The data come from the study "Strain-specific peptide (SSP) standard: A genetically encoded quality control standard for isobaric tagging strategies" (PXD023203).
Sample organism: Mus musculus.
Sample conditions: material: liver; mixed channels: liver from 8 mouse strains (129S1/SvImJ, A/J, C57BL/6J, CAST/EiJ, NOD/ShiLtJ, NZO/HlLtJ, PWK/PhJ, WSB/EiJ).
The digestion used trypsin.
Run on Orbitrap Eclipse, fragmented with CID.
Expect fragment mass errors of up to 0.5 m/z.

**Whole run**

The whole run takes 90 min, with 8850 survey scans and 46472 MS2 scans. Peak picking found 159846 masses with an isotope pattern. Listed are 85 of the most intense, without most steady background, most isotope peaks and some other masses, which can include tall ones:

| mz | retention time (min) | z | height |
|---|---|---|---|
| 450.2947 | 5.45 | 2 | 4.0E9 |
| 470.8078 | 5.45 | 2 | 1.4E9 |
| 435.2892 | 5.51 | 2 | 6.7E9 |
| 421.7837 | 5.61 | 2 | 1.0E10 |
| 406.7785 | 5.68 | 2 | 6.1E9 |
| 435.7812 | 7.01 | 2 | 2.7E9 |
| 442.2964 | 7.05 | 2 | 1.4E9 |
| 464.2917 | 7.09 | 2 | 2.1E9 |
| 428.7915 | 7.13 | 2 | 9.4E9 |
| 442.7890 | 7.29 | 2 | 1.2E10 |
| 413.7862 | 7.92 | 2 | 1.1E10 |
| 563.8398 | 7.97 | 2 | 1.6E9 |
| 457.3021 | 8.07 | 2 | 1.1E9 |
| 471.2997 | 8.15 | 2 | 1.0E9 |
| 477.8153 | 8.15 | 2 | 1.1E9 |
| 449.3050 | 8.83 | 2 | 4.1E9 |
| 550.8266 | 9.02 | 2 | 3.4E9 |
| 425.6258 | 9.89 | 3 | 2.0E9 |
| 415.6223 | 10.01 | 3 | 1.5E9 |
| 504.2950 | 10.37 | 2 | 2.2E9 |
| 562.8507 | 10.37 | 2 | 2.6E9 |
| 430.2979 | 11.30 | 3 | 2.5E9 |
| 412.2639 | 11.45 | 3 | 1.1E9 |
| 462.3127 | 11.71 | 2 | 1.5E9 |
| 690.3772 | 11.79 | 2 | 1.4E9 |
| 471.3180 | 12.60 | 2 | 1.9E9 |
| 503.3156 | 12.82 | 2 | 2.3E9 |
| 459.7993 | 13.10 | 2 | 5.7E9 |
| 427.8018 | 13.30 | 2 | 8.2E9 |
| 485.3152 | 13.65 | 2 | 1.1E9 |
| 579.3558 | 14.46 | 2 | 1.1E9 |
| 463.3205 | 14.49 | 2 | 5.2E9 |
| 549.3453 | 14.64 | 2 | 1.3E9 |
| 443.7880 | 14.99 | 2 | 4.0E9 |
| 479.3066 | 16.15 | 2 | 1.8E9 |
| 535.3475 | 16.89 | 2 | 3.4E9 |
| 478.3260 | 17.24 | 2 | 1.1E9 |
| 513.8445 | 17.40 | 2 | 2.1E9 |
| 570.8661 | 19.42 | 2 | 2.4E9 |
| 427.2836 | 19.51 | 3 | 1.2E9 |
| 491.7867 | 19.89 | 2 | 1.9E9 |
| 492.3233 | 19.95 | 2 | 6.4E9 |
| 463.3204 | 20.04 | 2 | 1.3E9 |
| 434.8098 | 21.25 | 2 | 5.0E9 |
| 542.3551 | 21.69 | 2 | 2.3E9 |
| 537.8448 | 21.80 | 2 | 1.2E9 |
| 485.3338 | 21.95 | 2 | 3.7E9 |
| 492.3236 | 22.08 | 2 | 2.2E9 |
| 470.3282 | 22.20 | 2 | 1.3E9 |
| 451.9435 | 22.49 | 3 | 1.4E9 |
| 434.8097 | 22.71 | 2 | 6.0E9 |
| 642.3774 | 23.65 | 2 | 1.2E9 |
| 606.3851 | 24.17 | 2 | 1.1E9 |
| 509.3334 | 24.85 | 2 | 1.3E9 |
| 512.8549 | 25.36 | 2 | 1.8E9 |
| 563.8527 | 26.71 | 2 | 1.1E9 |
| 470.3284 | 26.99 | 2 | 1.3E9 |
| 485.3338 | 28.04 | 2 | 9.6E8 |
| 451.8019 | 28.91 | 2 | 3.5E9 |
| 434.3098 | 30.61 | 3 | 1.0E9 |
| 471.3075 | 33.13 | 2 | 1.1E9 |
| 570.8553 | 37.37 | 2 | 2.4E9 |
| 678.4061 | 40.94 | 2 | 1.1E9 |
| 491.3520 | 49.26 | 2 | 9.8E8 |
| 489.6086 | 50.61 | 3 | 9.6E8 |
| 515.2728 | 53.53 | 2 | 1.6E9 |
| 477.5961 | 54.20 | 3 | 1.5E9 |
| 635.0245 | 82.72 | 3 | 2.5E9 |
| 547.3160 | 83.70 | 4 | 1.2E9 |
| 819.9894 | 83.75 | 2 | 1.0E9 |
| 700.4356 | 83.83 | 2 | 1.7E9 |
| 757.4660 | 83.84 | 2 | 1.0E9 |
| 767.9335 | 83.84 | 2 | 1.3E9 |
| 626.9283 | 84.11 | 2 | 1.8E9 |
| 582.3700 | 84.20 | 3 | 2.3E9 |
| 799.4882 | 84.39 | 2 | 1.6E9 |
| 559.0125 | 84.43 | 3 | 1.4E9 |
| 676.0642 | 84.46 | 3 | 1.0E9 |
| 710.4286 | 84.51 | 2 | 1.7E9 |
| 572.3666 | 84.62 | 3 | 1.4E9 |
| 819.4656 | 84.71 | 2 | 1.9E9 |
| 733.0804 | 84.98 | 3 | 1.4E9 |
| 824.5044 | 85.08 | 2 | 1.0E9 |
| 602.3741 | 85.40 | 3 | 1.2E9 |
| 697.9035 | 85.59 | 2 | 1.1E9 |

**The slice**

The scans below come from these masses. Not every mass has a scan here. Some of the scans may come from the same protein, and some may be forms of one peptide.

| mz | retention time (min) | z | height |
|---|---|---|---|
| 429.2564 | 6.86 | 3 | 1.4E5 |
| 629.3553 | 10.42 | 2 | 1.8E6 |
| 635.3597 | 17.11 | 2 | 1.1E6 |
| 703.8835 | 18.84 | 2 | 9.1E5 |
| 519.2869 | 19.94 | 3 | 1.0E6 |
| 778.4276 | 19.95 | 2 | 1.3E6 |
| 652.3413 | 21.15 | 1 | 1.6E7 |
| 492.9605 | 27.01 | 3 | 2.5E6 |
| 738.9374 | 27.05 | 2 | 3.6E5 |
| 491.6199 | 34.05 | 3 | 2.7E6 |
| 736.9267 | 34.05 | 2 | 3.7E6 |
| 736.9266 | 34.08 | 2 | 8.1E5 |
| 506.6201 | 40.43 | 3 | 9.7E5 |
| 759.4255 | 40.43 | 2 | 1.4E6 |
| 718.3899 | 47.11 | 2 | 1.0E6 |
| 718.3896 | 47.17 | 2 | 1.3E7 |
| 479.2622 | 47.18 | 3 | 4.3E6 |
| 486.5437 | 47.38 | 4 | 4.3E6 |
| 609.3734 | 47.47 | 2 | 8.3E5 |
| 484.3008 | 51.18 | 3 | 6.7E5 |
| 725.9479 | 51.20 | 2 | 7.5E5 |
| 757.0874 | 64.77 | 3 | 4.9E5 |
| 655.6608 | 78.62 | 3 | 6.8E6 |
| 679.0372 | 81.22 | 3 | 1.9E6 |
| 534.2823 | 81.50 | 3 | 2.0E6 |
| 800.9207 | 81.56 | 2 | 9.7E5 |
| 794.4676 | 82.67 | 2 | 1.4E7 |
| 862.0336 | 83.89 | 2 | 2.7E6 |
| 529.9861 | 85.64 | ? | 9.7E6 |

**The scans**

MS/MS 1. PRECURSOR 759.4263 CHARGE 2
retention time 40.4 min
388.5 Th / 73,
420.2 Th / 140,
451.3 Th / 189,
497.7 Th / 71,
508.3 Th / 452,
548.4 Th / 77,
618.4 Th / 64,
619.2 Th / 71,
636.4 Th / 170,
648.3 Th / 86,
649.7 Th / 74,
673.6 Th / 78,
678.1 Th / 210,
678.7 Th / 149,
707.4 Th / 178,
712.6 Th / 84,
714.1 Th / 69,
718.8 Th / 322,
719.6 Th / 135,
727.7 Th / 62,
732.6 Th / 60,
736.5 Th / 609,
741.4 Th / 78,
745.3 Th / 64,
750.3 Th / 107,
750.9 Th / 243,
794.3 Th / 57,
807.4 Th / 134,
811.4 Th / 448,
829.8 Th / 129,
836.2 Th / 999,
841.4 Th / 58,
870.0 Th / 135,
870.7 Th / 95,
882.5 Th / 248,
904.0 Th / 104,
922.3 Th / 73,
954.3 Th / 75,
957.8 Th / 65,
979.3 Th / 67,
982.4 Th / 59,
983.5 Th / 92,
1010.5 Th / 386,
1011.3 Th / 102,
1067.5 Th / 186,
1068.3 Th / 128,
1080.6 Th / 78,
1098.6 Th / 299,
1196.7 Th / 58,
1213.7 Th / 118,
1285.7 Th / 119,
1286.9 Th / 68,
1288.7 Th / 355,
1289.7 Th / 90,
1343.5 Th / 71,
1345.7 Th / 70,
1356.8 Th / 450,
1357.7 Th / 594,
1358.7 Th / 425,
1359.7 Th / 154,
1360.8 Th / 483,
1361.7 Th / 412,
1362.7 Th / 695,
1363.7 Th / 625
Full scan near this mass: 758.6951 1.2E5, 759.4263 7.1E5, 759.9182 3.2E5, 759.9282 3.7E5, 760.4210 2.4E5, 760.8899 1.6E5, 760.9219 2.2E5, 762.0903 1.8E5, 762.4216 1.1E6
Candidate: [TMTpro]-DS[Formyl]LYAQGK[TMTpro]
Est. probability: 0.90
Source protein: Large ribosomal subunit protein eL42 (Rpl36a, P83882)
Peaks accounted for: y1 451.3, y2 508.3, y3 636.4, y4 707.4, y6 983.5, y7 1098.6, b1 420.2, b3 648.3, b4 811.4, b5 882.5, b6 1010.5, b7 1067.5, y3-H2O 618.4, y7-H2O 1080.6, p-H2O^2+ 750.3, b7 iso1 1068.3

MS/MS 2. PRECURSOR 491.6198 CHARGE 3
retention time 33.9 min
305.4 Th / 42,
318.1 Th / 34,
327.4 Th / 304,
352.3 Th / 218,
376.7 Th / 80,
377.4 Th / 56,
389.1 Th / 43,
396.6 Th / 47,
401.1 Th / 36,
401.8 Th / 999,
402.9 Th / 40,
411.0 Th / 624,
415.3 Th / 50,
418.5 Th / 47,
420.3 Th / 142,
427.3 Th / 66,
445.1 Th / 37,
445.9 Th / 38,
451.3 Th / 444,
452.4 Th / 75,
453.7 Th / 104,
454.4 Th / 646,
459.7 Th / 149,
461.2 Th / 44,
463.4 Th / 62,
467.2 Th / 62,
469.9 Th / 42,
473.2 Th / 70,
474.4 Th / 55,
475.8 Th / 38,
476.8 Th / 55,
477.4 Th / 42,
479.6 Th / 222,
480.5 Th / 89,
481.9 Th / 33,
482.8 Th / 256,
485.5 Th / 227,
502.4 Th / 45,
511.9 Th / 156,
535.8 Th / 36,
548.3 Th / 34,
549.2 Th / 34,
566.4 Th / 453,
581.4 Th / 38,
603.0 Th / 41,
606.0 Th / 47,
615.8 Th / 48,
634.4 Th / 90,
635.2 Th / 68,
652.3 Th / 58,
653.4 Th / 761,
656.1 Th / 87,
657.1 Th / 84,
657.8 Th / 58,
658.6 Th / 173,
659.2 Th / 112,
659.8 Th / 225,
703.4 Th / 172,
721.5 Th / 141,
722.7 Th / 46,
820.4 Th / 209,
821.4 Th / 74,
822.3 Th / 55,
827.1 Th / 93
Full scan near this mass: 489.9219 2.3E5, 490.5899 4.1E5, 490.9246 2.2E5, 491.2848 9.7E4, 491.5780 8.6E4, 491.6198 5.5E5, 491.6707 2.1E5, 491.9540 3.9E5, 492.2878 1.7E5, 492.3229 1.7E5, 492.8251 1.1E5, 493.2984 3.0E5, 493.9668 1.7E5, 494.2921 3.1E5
Candidate: [TMTpro]-TEVSVSDK[TMTpro]
Est. probability: 0.99
Source protein: N-acylneuraminate cytidylyltransferase (Cmas, Q99KK2)
Peaks accounted for: y1 451.3, y2 566.4, y3 653.4, y3^2+ 327.4, y4^2+ 376.7, y5^2+ 420.3, y6^2+ 469.9, b3 634.4, b4 721.5, b5 820.4, b5^2+ 411.0, b6^2+ 454.4, b7^2+ 511.9, b4-H2O 703.4, b4-H2O^2+ 352.3, b5-H2O^2+ 401.8, y1 iso1 452.4, b5 iso1 821.4

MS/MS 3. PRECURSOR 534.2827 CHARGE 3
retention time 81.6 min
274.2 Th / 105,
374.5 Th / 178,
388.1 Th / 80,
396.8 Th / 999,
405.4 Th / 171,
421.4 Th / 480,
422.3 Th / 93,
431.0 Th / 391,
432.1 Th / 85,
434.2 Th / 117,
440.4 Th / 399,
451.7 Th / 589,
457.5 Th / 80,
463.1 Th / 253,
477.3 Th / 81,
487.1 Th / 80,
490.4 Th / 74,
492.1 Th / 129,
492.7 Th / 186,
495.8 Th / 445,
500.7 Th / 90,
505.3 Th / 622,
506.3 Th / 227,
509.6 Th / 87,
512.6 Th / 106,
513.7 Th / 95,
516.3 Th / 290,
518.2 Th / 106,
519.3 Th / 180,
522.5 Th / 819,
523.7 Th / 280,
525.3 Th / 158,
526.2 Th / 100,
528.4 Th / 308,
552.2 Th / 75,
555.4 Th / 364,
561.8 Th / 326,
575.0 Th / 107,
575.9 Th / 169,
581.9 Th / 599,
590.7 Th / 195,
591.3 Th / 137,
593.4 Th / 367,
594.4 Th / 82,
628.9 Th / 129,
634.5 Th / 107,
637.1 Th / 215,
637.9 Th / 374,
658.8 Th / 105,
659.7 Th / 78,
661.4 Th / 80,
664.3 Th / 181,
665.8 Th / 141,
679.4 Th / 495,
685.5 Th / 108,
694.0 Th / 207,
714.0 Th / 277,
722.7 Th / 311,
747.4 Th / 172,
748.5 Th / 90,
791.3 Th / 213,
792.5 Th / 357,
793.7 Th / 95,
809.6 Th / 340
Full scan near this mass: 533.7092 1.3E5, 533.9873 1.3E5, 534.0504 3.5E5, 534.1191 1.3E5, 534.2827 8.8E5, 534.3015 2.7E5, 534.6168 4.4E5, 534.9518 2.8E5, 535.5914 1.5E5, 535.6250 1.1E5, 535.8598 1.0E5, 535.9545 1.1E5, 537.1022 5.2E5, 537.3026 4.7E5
Candidate: [TMTpro]-EMNLSETAFVR
Est. probability: 0.99
Source protein: Phenazine biosynthesis-like domain-containing protein 2 (Pbld2, Q9CXN7)
Peaks accounted for: y2 274.2, y3 421.4, y5 593.4, y7^2+ 405.4, b3 679.4, b4 792.5, b5^2+ 440.4, b7^2+ 555.4, b9^2+ 664.3, b10^2+ 714.0, b3-H2O 661.4, b6-H2O^2+ 495.8, b8-H2O^2+ 581.9, p-H2O^3+ 528.4, y3 iso1 422.3, y5 iso1 594.4

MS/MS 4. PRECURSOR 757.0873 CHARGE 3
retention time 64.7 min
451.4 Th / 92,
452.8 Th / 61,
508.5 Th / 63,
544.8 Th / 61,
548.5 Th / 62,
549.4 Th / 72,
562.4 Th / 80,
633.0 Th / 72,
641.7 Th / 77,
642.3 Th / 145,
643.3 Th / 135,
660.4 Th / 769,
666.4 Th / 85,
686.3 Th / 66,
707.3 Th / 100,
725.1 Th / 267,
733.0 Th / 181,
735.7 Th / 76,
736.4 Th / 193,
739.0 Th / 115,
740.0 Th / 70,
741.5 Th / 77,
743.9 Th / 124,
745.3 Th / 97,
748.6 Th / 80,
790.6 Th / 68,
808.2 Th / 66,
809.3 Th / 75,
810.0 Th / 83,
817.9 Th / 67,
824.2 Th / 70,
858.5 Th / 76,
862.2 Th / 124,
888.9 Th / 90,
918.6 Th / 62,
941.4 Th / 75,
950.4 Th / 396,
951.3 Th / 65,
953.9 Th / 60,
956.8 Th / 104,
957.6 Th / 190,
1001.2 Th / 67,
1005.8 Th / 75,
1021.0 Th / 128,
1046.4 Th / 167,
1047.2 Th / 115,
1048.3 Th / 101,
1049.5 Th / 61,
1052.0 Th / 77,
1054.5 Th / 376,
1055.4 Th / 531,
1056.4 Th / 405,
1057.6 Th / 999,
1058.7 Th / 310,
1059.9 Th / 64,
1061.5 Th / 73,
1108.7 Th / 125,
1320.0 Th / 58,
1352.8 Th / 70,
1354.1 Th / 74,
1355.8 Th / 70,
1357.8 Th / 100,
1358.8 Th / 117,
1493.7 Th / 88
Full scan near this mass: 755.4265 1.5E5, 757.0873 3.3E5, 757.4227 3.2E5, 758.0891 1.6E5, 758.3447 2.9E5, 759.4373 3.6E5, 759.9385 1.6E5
Candidate: [TMTpro]-EISNSDGTRPVGMLGK[TMTpro]
Est. probability: 0.65
Source protein: Pre-mRNA-splicing factor RBM22 (Rbm22, Q8BHS3), if the peptide is right
Peaks accounted for: y1 451.4, y2 508.5, y7 1005.8, y10 1320.0, y10^2+ 660.4, y14^2+ 862.2, y15^2+ 918.6, b4 748.6, b6 950.4, b8 1108.7, b9^2+ 633.0, b6 iso1 951.3

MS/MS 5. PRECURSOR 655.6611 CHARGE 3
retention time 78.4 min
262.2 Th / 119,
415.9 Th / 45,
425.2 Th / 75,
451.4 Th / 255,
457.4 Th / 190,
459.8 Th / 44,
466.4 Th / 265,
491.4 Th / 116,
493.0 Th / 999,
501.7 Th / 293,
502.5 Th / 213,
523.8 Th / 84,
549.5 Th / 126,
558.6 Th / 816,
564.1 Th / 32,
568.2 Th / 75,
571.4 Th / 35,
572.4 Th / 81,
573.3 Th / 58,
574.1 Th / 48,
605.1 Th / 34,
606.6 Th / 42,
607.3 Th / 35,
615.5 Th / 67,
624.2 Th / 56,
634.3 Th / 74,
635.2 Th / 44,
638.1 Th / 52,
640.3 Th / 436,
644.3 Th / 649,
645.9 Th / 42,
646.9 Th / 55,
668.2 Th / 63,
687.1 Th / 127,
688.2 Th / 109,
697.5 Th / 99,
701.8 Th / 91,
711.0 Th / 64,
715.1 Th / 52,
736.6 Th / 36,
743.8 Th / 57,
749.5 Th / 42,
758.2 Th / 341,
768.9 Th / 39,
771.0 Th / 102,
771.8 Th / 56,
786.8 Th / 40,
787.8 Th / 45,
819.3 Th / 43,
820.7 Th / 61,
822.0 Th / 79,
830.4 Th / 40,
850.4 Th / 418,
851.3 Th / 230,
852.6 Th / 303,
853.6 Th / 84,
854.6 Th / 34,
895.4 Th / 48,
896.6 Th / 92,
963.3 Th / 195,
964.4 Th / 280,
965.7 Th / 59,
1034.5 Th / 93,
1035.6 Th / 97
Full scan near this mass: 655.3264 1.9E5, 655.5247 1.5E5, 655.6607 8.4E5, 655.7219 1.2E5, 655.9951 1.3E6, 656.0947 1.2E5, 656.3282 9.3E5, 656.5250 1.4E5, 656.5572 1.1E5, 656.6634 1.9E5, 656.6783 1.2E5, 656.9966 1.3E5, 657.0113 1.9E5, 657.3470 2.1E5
Candidate: [TMTpro]-GEPGGQTALYDFYSR
Est. probability: 0.90
Source protein: Phenazine biosynthesis-like domain-containing protein 2 (Pbld2, Q9CXN7)
Peaks accounted for: y2 262.2, y3 425.2, y4 572.4, y5 687.1, y6 850.4, y7 963.3, y8 1034.5, y9^2+ 568.2, b2 491.4, b6 830.4, b7^2+ 466.4, b8^2+ 501.7, b9^2+ 558.6, b10^2+ 640.3, b11^2+ 697.5, b12^2+ 771.0, b13^2+ 852.6, b7-H2O^2+ 457.4, b8-H2O^2+ 493.0, b9-H2O^2+ 549.5, y6 iso1 851.3

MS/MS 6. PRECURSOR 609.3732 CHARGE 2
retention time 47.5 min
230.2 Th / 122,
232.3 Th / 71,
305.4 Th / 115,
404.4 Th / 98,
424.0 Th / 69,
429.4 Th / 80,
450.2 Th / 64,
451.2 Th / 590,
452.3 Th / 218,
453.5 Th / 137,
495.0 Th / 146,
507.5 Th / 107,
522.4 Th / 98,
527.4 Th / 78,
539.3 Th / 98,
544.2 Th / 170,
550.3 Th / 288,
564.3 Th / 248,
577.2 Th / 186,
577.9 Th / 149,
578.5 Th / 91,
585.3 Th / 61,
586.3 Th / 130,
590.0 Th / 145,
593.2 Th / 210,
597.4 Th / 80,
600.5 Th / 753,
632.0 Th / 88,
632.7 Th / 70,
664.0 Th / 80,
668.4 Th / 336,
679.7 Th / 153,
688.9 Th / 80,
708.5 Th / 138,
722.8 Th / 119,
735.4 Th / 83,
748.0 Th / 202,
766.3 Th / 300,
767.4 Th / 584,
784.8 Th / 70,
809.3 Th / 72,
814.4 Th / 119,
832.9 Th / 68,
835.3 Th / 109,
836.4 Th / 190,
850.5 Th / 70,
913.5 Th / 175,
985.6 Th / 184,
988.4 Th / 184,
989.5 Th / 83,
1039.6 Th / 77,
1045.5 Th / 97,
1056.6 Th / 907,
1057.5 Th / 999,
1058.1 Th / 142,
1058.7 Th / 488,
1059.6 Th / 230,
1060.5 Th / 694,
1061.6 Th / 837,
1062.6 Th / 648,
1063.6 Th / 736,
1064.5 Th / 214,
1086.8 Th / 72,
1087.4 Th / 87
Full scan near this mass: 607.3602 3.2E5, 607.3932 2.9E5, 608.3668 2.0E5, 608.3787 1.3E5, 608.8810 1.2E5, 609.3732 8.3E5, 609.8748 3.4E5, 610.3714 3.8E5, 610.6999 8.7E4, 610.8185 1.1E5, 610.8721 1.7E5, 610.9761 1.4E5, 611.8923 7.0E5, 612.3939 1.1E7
Candidate: no reliable match

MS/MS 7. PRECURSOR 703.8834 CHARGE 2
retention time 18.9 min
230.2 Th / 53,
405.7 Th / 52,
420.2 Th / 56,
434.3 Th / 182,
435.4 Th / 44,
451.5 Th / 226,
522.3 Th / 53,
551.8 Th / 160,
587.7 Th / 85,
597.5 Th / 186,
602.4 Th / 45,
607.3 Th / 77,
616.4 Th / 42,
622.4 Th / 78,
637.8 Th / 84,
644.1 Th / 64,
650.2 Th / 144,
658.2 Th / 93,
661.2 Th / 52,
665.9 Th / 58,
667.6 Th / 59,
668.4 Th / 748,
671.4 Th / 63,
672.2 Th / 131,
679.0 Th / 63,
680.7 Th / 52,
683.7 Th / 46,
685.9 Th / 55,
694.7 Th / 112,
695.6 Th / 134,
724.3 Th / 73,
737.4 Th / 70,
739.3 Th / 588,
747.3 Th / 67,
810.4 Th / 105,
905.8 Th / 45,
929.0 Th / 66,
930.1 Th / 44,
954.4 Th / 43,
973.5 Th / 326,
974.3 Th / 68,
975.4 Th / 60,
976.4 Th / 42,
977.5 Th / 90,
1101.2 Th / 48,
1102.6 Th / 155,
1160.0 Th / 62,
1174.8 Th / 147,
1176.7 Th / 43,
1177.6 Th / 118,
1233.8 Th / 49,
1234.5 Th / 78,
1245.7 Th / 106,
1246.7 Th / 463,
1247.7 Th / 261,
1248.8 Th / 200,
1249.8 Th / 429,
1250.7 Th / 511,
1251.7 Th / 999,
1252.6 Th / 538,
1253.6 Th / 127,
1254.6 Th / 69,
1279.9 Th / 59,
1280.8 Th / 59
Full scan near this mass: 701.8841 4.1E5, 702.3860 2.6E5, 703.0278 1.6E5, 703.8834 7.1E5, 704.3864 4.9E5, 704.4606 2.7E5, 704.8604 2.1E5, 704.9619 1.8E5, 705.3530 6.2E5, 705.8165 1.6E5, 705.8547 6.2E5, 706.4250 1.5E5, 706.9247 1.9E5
Candidate: [TMTpro]-EYAAGC[Carbamidomethyl]K[TMTpro]
Est. probability: 0.95
Source protein: RIKEN cDNA 2200002D01 gene (2200002D01Rik, Q9D809)
Peaks accounted for: y1 451.5, y4 739.3, y5 810.4, y5^2+ 405.7, y6 973.5, b1 434.3, b2 597.5, b3-H2O or y3-H2O 650.2, y3 or b3 668.4, p-H2O^2+ 694.7, b1 iso1 435.4, y6 iso1 974.3

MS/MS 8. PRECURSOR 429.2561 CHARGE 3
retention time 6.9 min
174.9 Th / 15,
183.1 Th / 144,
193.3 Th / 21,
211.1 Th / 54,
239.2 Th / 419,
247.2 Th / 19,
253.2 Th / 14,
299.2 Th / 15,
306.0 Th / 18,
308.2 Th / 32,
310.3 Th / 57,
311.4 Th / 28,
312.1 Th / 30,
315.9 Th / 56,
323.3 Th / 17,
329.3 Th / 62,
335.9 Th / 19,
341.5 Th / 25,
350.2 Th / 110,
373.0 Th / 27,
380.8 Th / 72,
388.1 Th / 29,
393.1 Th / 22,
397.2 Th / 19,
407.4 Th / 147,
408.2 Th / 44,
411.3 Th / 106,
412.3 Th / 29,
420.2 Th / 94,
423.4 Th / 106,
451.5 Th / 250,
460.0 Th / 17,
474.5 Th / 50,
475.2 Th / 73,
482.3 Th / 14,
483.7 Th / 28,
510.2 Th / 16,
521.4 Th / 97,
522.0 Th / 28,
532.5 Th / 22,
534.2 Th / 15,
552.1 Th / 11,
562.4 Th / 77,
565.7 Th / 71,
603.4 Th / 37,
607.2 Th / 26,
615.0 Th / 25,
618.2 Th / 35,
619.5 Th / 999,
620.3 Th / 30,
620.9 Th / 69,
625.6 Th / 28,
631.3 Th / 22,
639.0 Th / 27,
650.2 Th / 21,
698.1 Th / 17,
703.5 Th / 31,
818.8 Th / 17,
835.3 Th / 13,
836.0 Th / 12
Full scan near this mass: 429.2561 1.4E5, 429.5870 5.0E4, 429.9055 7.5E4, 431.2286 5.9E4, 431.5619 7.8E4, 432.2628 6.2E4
Candidate: unassigned

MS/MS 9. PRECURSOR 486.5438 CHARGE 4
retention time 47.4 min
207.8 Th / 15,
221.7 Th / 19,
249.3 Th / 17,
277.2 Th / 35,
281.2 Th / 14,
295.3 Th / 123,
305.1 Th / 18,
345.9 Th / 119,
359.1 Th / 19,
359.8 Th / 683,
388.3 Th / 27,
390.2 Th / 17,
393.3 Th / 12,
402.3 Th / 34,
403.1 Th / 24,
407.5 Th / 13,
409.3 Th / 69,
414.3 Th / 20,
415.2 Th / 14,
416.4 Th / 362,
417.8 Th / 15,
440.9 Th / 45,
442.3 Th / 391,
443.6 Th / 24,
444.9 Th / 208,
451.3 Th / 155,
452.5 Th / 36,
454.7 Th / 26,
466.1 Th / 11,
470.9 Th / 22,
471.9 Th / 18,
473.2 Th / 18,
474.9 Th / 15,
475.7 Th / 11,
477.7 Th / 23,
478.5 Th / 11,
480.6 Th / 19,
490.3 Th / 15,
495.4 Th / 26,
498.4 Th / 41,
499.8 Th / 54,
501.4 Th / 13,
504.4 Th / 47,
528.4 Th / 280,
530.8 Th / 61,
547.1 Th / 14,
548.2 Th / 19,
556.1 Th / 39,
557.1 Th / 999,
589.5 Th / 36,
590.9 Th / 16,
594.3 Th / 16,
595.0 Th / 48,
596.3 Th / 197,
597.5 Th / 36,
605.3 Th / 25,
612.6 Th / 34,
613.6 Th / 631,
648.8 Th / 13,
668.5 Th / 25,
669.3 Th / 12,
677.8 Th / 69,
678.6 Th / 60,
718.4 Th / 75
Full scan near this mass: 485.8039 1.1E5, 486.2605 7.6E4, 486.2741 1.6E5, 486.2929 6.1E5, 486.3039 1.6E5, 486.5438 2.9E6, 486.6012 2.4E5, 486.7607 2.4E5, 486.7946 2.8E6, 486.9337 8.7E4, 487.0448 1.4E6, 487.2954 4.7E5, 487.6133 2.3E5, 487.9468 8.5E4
Candidate: [TMTpro]-HFELGGDK[TMTpro]K[TMTpro]
Est. probability: 0.99
Source protein: Large ribosomal subunit protein eL42 (Rpl36a, P83882)
Peaks accounted for: y1 451.3, y4^2+ 528.4, y5^2+ 557.1, y6^2+ 613.6, b1 442.3, b2 589.5, b2^2+ 295.3, b3 718.4, b3^2+ 359.8, b4^2+ 416.4, b5^2+ 444.9, b7^2+ 530.8, y1 iso1 452.5

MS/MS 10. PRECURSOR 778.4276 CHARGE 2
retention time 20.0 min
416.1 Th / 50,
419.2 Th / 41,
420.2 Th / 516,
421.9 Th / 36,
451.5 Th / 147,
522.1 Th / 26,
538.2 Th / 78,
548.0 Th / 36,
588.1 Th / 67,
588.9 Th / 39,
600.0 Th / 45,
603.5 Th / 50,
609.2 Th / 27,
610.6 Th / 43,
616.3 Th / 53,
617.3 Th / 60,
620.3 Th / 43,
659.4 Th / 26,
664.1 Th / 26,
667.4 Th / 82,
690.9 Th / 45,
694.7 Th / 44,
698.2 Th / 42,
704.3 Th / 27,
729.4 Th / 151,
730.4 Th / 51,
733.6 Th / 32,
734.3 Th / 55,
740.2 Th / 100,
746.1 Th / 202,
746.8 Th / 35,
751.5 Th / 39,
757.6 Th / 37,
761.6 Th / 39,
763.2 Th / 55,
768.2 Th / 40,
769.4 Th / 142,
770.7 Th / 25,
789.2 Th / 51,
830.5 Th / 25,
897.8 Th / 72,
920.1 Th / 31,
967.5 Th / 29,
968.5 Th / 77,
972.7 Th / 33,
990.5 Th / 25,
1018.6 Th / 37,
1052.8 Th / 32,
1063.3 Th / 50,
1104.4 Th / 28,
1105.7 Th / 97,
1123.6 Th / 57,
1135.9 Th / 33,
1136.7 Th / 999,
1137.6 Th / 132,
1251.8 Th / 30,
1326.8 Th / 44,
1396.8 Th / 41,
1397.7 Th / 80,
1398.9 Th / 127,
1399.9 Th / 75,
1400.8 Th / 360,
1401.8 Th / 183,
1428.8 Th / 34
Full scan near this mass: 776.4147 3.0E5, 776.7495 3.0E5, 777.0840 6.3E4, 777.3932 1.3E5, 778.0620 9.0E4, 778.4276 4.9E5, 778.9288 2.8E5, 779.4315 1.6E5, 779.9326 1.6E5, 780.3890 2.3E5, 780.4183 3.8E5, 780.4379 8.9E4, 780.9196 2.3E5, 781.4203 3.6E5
Candidate: [TMTpro]-DPAAETESK[TMTpro]
Est. probability: 0.99
Source protein: Signal peptide peptidase (Hm13, Q9D8V0)
Peaks accounted for: y1 451.5, y2 538.2, y3 667.4, y6 968.5, y8 1136.7, b1 420.2, b4 659.4, b7 1018.6, b8 1105.7, y4-NH3 751.5, p-H2O^2+ 769.4, y8 iso1 1137.6

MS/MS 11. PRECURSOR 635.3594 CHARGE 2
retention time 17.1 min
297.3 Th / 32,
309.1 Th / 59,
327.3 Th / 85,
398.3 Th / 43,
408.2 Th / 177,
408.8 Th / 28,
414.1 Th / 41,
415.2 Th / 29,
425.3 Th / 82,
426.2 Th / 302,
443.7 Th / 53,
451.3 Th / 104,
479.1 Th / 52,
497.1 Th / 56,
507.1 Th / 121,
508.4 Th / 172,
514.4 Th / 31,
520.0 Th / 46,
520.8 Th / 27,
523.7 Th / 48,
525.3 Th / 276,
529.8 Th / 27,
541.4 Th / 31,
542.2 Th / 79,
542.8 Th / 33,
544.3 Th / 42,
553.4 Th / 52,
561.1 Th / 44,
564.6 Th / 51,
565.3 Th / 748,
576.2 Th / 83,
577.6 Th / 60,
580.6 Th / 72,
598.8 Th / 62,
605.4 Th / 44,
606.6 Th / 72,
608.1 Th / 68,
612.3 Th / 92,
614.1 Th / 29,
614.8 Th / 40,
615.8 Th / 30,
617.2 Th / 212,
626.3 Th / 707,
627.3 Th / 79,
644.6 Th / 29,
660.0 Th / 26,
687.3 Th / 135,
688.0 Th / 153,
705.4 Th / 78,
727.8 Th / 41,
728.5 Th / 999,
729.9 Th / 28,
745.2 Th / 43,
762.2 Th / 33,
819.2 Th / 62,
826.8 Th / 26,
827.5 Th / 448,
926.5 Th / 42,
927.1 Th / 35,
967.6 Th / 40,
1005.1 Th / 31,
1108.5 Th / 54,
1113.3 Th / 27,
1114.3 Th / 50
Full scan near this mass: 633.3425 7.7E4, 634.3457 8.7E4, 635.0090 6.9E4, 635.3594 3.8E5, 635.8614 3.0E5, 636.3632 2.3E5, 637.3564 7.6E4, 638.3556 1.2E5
Candidate: QGGTVVYGGK[TMTpro]
Est. probability: 0.99
Source protein: Alpha-aminoadipic semialdehyde dehydrogenase (Aldh7a1, Q9DBF1)
Peaks accounted for: y1 451.3, y2 508.4, y3 565.3, y4 728.5, y5 827.5, y6 926.5, b6 542.2, b7 705.4, b8 762.2, b4-NH3 327.3, b5-H2O 425.3, b5-NH3 426.2, b6-NH3 525.3, b7-H2O 687.3, p-H2O^2+ 626.3

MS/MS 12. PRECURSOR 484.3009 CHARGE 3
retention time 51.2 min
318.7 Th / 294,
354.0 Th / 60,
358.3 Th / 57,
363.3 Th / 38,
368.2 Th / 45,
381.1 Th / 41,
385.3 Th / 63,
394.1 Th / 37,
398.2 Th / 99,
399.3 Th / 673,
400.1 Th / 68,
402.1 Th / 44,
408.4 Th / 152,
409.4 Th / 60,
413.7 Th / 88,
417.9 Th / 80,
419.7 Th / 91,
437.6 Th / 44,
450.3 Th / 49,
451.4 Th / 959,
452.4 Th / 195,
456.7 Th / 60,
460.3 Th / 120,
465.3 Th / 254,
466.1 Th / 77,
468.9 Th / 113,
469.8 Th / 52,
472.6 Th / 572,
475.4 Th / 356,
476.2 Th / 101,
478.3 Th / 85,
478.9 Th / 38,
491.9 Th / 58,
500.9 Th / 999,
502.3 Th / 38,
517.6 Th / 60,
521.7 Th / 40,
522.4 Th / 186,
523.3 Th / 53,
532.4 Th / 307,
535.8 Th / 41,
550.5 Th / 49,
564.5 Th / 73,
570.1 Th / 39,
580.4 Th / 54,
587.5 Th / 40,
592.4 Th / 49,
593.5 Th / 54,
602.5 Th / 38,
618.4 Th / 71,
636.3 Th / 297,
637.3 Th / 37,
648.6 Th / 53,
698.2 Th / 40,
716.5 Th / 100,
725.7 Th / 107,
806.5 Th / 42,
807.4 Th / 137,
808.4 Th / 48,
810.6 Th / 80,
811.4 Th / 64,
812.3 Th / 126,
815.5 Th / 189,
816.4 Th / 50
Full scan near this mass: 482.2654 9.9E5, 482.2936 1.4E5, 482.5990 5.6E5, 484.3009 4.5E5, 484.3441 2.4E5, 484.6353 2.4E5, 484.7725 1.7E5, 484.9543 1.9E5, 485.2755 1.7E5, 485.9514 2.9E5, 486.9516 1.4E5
Candidate: [TMTpro]-NIPSVNAK[TMTpro]
Est. probability: 0.99
Source protein: Large ribosomal subunit protein uL30m (Mrpl30, Q9D7N6)
Peaks accounted for: y1 451.4, y2 522.4, y3 636.3, y3^2+ 318.7, y6^2+ 460.3, b2 532.4, b4 716.5, b5 815.5, b5^2+ 408.4, b6^2+ 465.3, b7^2+ 500.9, b5-H2O^2+ 399.3, y1 iso1 452.4, y2 iso1 523.3, y3 iso1 637.3, b5 iso1 816.4

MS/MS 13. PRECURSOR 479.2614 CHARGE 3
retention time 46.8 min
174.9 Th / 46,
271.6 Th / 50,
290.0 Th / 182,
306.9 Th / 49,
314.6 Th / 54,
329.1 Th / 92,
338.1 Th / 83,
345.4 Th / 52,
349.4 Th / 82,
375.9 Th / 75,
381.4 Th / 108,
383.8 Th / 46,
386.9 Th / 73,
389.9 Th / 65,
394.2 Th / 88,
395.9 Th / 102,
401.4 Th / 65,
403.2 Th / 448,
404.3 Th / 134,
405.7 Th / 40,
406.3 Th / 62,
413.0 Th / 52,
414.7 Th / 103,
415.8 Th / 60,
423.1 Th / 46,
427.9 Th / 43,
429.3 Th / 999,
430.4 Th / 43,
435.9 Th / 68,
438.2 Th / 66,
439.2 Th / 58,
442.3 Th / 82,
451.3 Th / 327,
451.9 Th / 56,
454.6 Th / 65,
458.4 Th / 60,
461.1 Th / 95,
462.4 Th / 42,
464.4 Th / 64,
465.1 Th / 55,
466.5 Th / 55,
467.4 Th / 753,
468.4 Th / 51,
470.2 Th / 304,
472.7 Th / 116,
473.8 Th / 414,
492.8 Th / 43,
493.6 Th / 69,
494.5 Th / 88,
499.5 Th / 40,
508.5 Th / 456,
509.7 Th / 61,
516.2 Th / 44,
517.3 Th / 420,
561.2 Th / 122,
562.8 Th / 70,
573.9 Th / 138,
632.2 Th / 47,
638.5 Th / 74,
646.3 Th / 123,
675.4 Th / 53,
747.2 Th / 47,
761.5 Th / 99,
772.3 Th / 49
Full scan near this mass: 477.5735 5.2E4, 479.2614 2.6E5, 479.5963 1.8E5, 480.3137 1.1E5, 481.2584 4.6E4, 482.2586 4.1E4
Candidate: [TMTpro]-VLEDNSALDR
Est. probability: 0.99
Source protein: Dipeptidyl peptidase 4 (Dpp4, P28843)
Peaks accounted for: y2 290.0, y3 403.2, y5 561.2, y6 675.4, y6^2+ 338.1, y7^2+ 395.9, b3 646.3, b4 761.5, b4^2+ 381.4, b8^2+ 573.9, y6-H2O^2+ 329.1, y8-H2O^2+ 451.3, b5-H2O^2+ 429.3, b6-H2O^2+ 472.7, b7-H2O^2+ 508.5, b2 or b7^2+ 517.3

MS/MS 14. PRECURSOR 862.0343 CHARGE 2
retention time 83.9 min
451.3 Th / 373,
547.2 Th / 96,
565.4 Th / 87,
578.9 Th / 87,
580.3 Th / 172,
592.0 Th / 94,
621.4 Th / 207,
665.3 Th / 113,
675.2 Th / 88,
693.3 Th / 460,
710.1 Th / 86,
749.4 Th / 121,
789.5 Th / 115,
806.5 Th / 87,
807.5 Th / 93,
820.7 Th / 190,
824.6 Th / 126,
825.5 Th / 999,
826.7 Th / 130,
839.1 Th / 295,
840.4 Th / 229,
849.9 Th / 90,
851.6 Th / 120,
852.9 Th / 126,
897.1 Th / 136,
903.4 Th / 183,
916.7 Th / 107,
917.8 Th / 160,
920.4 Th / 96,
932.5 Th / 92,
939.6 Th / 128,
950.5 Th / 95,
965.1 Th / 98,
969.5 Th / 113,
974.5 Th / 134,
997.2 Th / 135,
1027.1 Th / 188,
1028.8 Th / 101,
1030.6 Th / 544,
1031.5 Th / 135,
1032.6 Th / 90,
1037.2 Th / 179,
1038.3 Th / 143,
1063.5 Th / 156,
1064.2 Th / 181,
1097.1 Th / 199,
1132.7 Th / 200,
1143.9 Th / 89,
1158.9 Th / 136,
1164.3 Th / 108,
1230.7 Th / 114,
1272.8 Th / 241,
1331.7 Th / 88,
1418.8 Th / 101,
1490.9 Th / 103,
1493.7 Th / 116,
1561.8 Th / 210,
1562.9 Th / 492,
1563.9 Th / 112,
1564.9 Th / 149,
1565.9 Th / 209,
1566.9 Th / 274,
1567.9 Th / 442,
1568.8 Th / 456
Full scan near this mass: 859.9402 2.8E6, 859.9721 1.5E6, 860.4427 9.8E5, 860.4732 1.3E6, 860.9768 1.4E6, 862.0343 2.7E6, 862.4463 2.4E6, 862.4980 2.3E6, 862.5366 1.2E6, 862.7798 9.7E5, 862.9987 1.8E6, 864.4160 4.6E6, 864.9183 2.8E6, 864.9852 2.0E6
Candidate: [TMTpro]-STSLPLAQGIK[TMTpro]
Est. probability: 0.99
Source protein: Alpha-aminoadipic semialdehyde dehydrogenase (Aldh7a1, Q9DBF1)
Peaks accounted for: y1 451.3, y3 621.4, y4 749.4, y5 820.7, y7 1030.6, y8 1143.9, y9 1230.7, y10 1331.7, b3 580.3, b4 693.3, b6 903.4, b7 974.5, b10 1272.8, a4 665.3, y7 iso1 1031.5

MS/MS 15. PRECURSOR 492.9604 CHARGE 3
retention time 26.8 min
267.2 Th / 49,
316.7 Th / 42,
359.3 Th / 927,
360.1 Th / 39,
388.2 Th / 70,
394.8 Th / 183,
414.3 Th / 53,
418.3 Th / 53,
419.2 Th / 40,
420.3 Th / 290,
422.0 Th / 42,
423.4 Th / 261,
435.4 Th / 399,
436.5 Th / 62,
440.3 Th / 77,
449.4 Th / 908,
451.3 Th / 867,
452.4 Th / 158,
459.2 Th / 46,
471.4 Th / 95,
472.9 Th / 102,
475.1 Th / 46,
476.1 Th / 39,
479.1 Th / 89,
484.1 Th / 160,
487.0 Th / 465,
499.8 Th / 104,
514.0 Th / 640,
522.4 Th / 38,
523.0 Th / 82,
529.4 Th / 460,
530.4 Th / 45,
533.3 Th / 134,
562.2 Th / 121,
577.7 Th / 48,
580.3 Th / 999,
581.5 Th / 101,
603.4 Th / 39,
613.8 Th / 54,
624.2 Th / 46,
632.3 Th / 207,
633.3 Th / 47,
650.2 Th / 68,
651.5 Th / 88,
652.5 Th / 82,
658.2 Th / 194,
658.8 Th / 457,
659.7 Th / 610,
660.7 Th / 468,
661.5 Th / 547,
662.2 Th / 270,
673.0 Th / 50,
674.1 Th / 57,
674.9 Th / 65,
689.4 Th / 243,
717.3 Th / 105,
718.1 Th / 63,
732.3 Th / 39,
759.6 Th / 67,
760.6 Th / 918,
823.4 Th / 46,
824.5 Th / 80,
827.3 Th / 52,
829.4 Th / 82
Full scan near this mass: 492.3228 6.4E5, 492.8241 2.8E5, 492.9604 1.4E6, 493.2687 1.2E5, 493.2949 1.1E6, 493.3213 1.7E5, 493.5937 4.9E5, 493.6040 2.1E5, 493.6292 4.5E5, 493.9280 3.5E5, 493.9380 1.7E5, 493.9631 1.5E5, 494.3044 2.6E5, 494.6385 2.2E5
Candidate: [TMTpro]-DIVGAHEK[TMTpro]
Est. probability: 0.99
Source protein: Kynureninase (Kynu, Q9CXF0)
Peaks accounted for: y1 451.3, y2 580.3, y3 717.3, y3^2+ 359.3, y4^2+ 394.8, y5^2+ 423.4, y6^2+ 472.9, y7^2+ 529.4, b1 420.3, b2 533.3, b3 632.3, b4 689.4, b5 760.6, b6^2+ 449.4, b7^2+ 514.0, p-H2O^3+ 487.0, y1 iso1 452.4, y2 iso1 581.5, b3 iso1 633.3, y3 iso1 718.1

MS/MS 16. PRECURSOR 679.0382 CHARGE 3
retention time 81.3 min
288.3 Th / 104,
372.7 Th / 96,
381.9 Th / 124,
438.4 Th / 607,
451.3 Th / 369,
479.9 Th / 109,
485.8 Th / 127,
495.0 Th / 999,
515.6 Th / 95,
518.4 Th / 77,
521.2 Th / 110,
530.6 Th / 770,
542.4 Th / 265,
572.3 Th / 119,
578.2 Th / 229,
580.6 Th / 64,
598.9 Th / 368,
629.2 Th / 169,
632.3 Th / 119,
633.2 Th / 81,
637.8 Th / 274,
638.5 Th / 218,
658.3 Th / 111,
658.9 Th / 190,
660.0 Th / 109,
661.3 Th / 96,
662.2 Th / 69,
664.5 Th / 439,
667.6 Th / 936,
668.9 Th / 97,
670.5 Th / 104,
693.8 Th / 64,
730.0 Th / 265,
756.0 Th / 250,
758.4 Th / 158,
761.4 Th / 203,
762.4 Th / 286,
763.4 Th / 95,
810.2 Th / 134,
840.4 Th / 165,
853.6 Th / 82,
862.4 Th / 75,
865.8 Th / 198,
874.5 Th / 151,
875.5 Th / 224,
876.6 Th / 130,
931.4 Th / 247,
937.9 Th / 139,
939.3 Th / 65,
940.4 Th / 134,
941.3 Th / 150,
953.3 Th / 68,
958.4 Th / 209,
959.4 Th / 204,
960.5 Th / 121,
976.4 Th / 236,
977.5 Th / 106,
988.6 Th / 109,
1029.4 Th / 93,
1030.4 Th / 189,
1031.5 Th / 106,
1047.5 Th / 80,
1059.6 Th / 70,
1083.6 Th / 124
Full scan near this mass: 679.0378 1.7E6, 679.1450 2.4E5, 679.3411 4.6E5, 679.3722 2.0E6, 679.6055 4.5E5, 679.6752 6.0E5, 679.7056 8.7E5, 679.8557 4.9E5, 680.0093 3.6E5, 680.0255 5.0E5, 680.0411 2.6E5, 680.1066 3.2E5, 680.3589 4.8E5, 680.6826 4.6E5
Candidate: [TMTpro]-NETIILANTENTELR
Est. probability: 0.99
Source protein: Twinfilin-1 (Twf1, Q91YR1)
Peaks accounted for: y2 288.3, y4 518.4, y5 632.3, y6 761.4, y7 862.4, y8 976.4, y9 1047.5, b4 762.4, b5 875.5, b5^2+ 438.4, b6 988.6, b6^2+ 495.0, b7 1059.6, b7^2+ 530.6, b12^2+ 810.2, b13^2+ 874.5, b9^2+ or y11^2+ 637.8, b4 iso1 763.4, b5 iso1 876.6, y8 iso1 977.5

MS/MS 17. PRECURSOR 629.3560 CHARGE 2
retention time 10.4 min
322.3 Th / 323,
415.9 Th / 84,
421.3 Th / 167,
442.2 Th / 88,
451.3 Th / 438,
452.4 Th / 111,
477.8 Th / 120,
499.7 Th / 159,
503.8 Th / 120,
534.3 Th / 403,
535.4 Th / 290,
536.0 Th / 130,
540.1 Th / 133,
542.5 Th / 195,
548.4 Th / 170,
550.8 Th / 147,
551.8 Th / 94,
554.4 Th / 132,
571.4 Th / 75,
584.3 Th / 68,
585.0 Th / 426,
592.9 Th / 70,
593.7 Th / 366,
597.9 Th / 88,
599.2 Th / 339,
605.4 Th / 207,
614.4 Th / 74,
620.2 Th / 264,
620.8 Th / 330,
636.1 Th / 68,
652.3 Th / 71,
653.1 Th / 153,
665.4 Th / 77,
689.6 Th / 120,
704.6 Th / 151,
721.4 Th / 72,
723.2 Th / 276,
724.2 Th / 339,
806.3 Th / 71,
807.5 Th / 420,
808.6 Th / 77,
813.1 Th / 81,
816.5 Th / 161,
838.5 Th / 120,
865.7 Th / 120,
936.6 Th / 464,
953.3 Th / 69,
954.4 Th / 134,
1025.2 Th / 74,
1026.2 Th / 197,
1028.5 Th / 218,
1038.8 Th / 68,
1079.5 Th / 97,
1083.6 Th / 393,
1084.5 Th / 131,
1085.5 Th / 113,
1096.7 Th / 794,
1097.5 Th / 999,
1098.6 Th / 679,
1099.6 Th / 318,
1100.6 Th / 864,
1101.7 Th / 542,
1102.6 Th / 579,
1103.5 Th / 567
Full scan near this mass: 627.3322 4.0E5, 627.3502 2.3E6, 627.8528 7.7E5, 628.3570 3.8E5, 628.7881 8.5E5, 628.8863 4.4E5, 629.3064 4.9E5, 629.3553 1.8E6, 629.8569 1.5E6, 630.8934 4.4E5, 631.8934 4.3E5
Candidate: [TMTpro]-HYVHLER
Est. probability: 0.98
Source protein: Glycogen debranching enzyme (Agl, F8VPN4)
Peaks accounted for: y4 554.4, y6 816.5, b1 442.2, b2 605.4, b3 704.6, b5 954.4, b6 1083.6, b6^2+ 542.5, b5-H2O 936.6, p-H2O^2+ 620.8, b6 iso1 1084.5

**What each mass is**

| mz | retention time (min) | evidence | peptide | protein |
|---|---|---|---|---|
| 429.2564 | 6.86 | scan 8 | unassigned | - |
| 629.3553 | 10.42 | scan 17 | [TMTpro]-HYVHLER | Agl |
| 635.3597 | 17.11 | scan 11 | QGGTVVYGGK[TMTpro] | Aldh7a1 |
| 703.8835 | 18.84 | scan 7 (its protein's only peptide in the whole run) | [TMTpro]-EYAAGC[Carbamidomethyl]K[TMTpro] | RIKEN cDNA 2200002D01 gene (Q9D809) (rests on one peptide) |
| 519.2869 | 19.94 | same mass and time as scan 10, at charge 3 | [TMTpro]-DPAAETESK[TMTpro] | Hm13 |
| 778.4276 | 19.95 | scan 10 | [TMTpro]-DPAAETESK[TMTpro] | Hm13 |
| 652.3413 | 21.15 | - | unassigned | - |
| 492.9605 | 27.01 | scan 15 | [TMTpro]-DIVGAHEK[TMTpro] | Kynu |
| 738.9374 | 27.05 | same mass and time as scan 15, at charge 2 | [TMTpro]-DIVGAHEK[TMTpro] | Kynu |
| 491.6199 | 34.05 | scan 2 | [TMTpro]-TEVSVSDK[TMTpro] | Cmas |
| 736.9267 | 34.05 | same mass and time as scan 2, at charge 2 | [TMTpro]-TEVSVSDK[TMTpro] | Cmas |
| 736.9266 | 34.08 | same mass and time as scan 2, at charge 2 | [TMTpro]-TEVSVSDK[TMTpro] | Cmas |
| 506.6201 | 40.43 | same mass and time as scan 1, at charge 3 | [TMTpro]-DS[Formyl]LYAQGK[TMTpro] | Rpl36a |
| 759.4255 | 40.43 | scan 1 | [TMTpro]-DS[Formyl]LYAQGK[TMTpro] | Rpl36a |
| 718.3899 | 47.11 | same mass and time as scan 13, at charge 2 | [TMTpro]-VLEDNSALDR | Dpp4 |
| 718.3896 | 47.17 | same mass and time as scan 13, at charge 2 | [TMTpro]-VLEDNSALDR | Dpp4 |
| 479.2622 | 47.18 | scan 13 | [TMTpro]-VLEDNSALDR | Dpp4 |
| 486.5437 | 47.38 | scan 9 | [TMTpro]-HFELGGDK[TMTpro]K[TMTpro] | Rpl36a |
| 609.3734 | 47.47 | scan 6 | unassigned | - |
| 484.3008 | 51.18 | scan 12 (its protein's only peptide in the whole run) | [TMTpro]-NIPSVNAK[TMTpro] | Mrpl30 (rests on one peptide) |
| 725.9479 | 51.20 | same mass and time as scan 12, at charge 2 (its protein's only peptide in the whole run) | [TMTpro]-NIPSVNAK[TMTpro] | Mrpl30 (rests on one peptide) |
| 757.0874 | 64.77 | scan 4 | [TMTpro]-EISNSDGTRPVGMLGK[TMTpro] (uncertain) | Rbm22, if the peptide is right |
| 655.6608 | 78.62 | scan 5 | [TMTpro]-GEPGGQTALYDFYSR | Pbld2 |
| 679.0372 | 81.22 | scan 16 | [TMTpro]-NETIILANTENTELR | Twf1 |
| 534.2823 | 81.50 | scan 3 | [TMTpro]-EMNLSETAFVR | Pbld2 |
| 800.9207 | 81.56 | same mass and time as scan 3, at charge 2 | [TMTpro]-EMNLSETAFVR | Pbld2 |
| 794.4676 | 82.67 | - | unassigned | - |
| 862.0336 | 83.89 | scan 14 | [TMTpro]-STSLPLAQGIK[TMTpro] | Aldh7a1 |
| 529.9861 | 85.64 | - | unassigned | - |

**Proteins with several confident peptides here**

- Scans 1 and 9: 2 peptides of Large ribosomal subunit protein eL42 (Rpl36a, P83882). These scans cover residues 31-38 and 90-98 of its 106 residues.
- Scans 3 and 5: 2 peptides of Phenazine biosynthesis-like domain-containing protein 2 (Pbld2, Q9CXN7). These scans cover residues 41-51 and 202-216 of its 288 residues.
- Scans 11 and 14: 2 peptides of Alpha-aminoadipic semialdehyde dehydrogenase (Aldh7a1, Q9DBF1). These scans cover residues 391-400 and 527-537 of its 539 residues.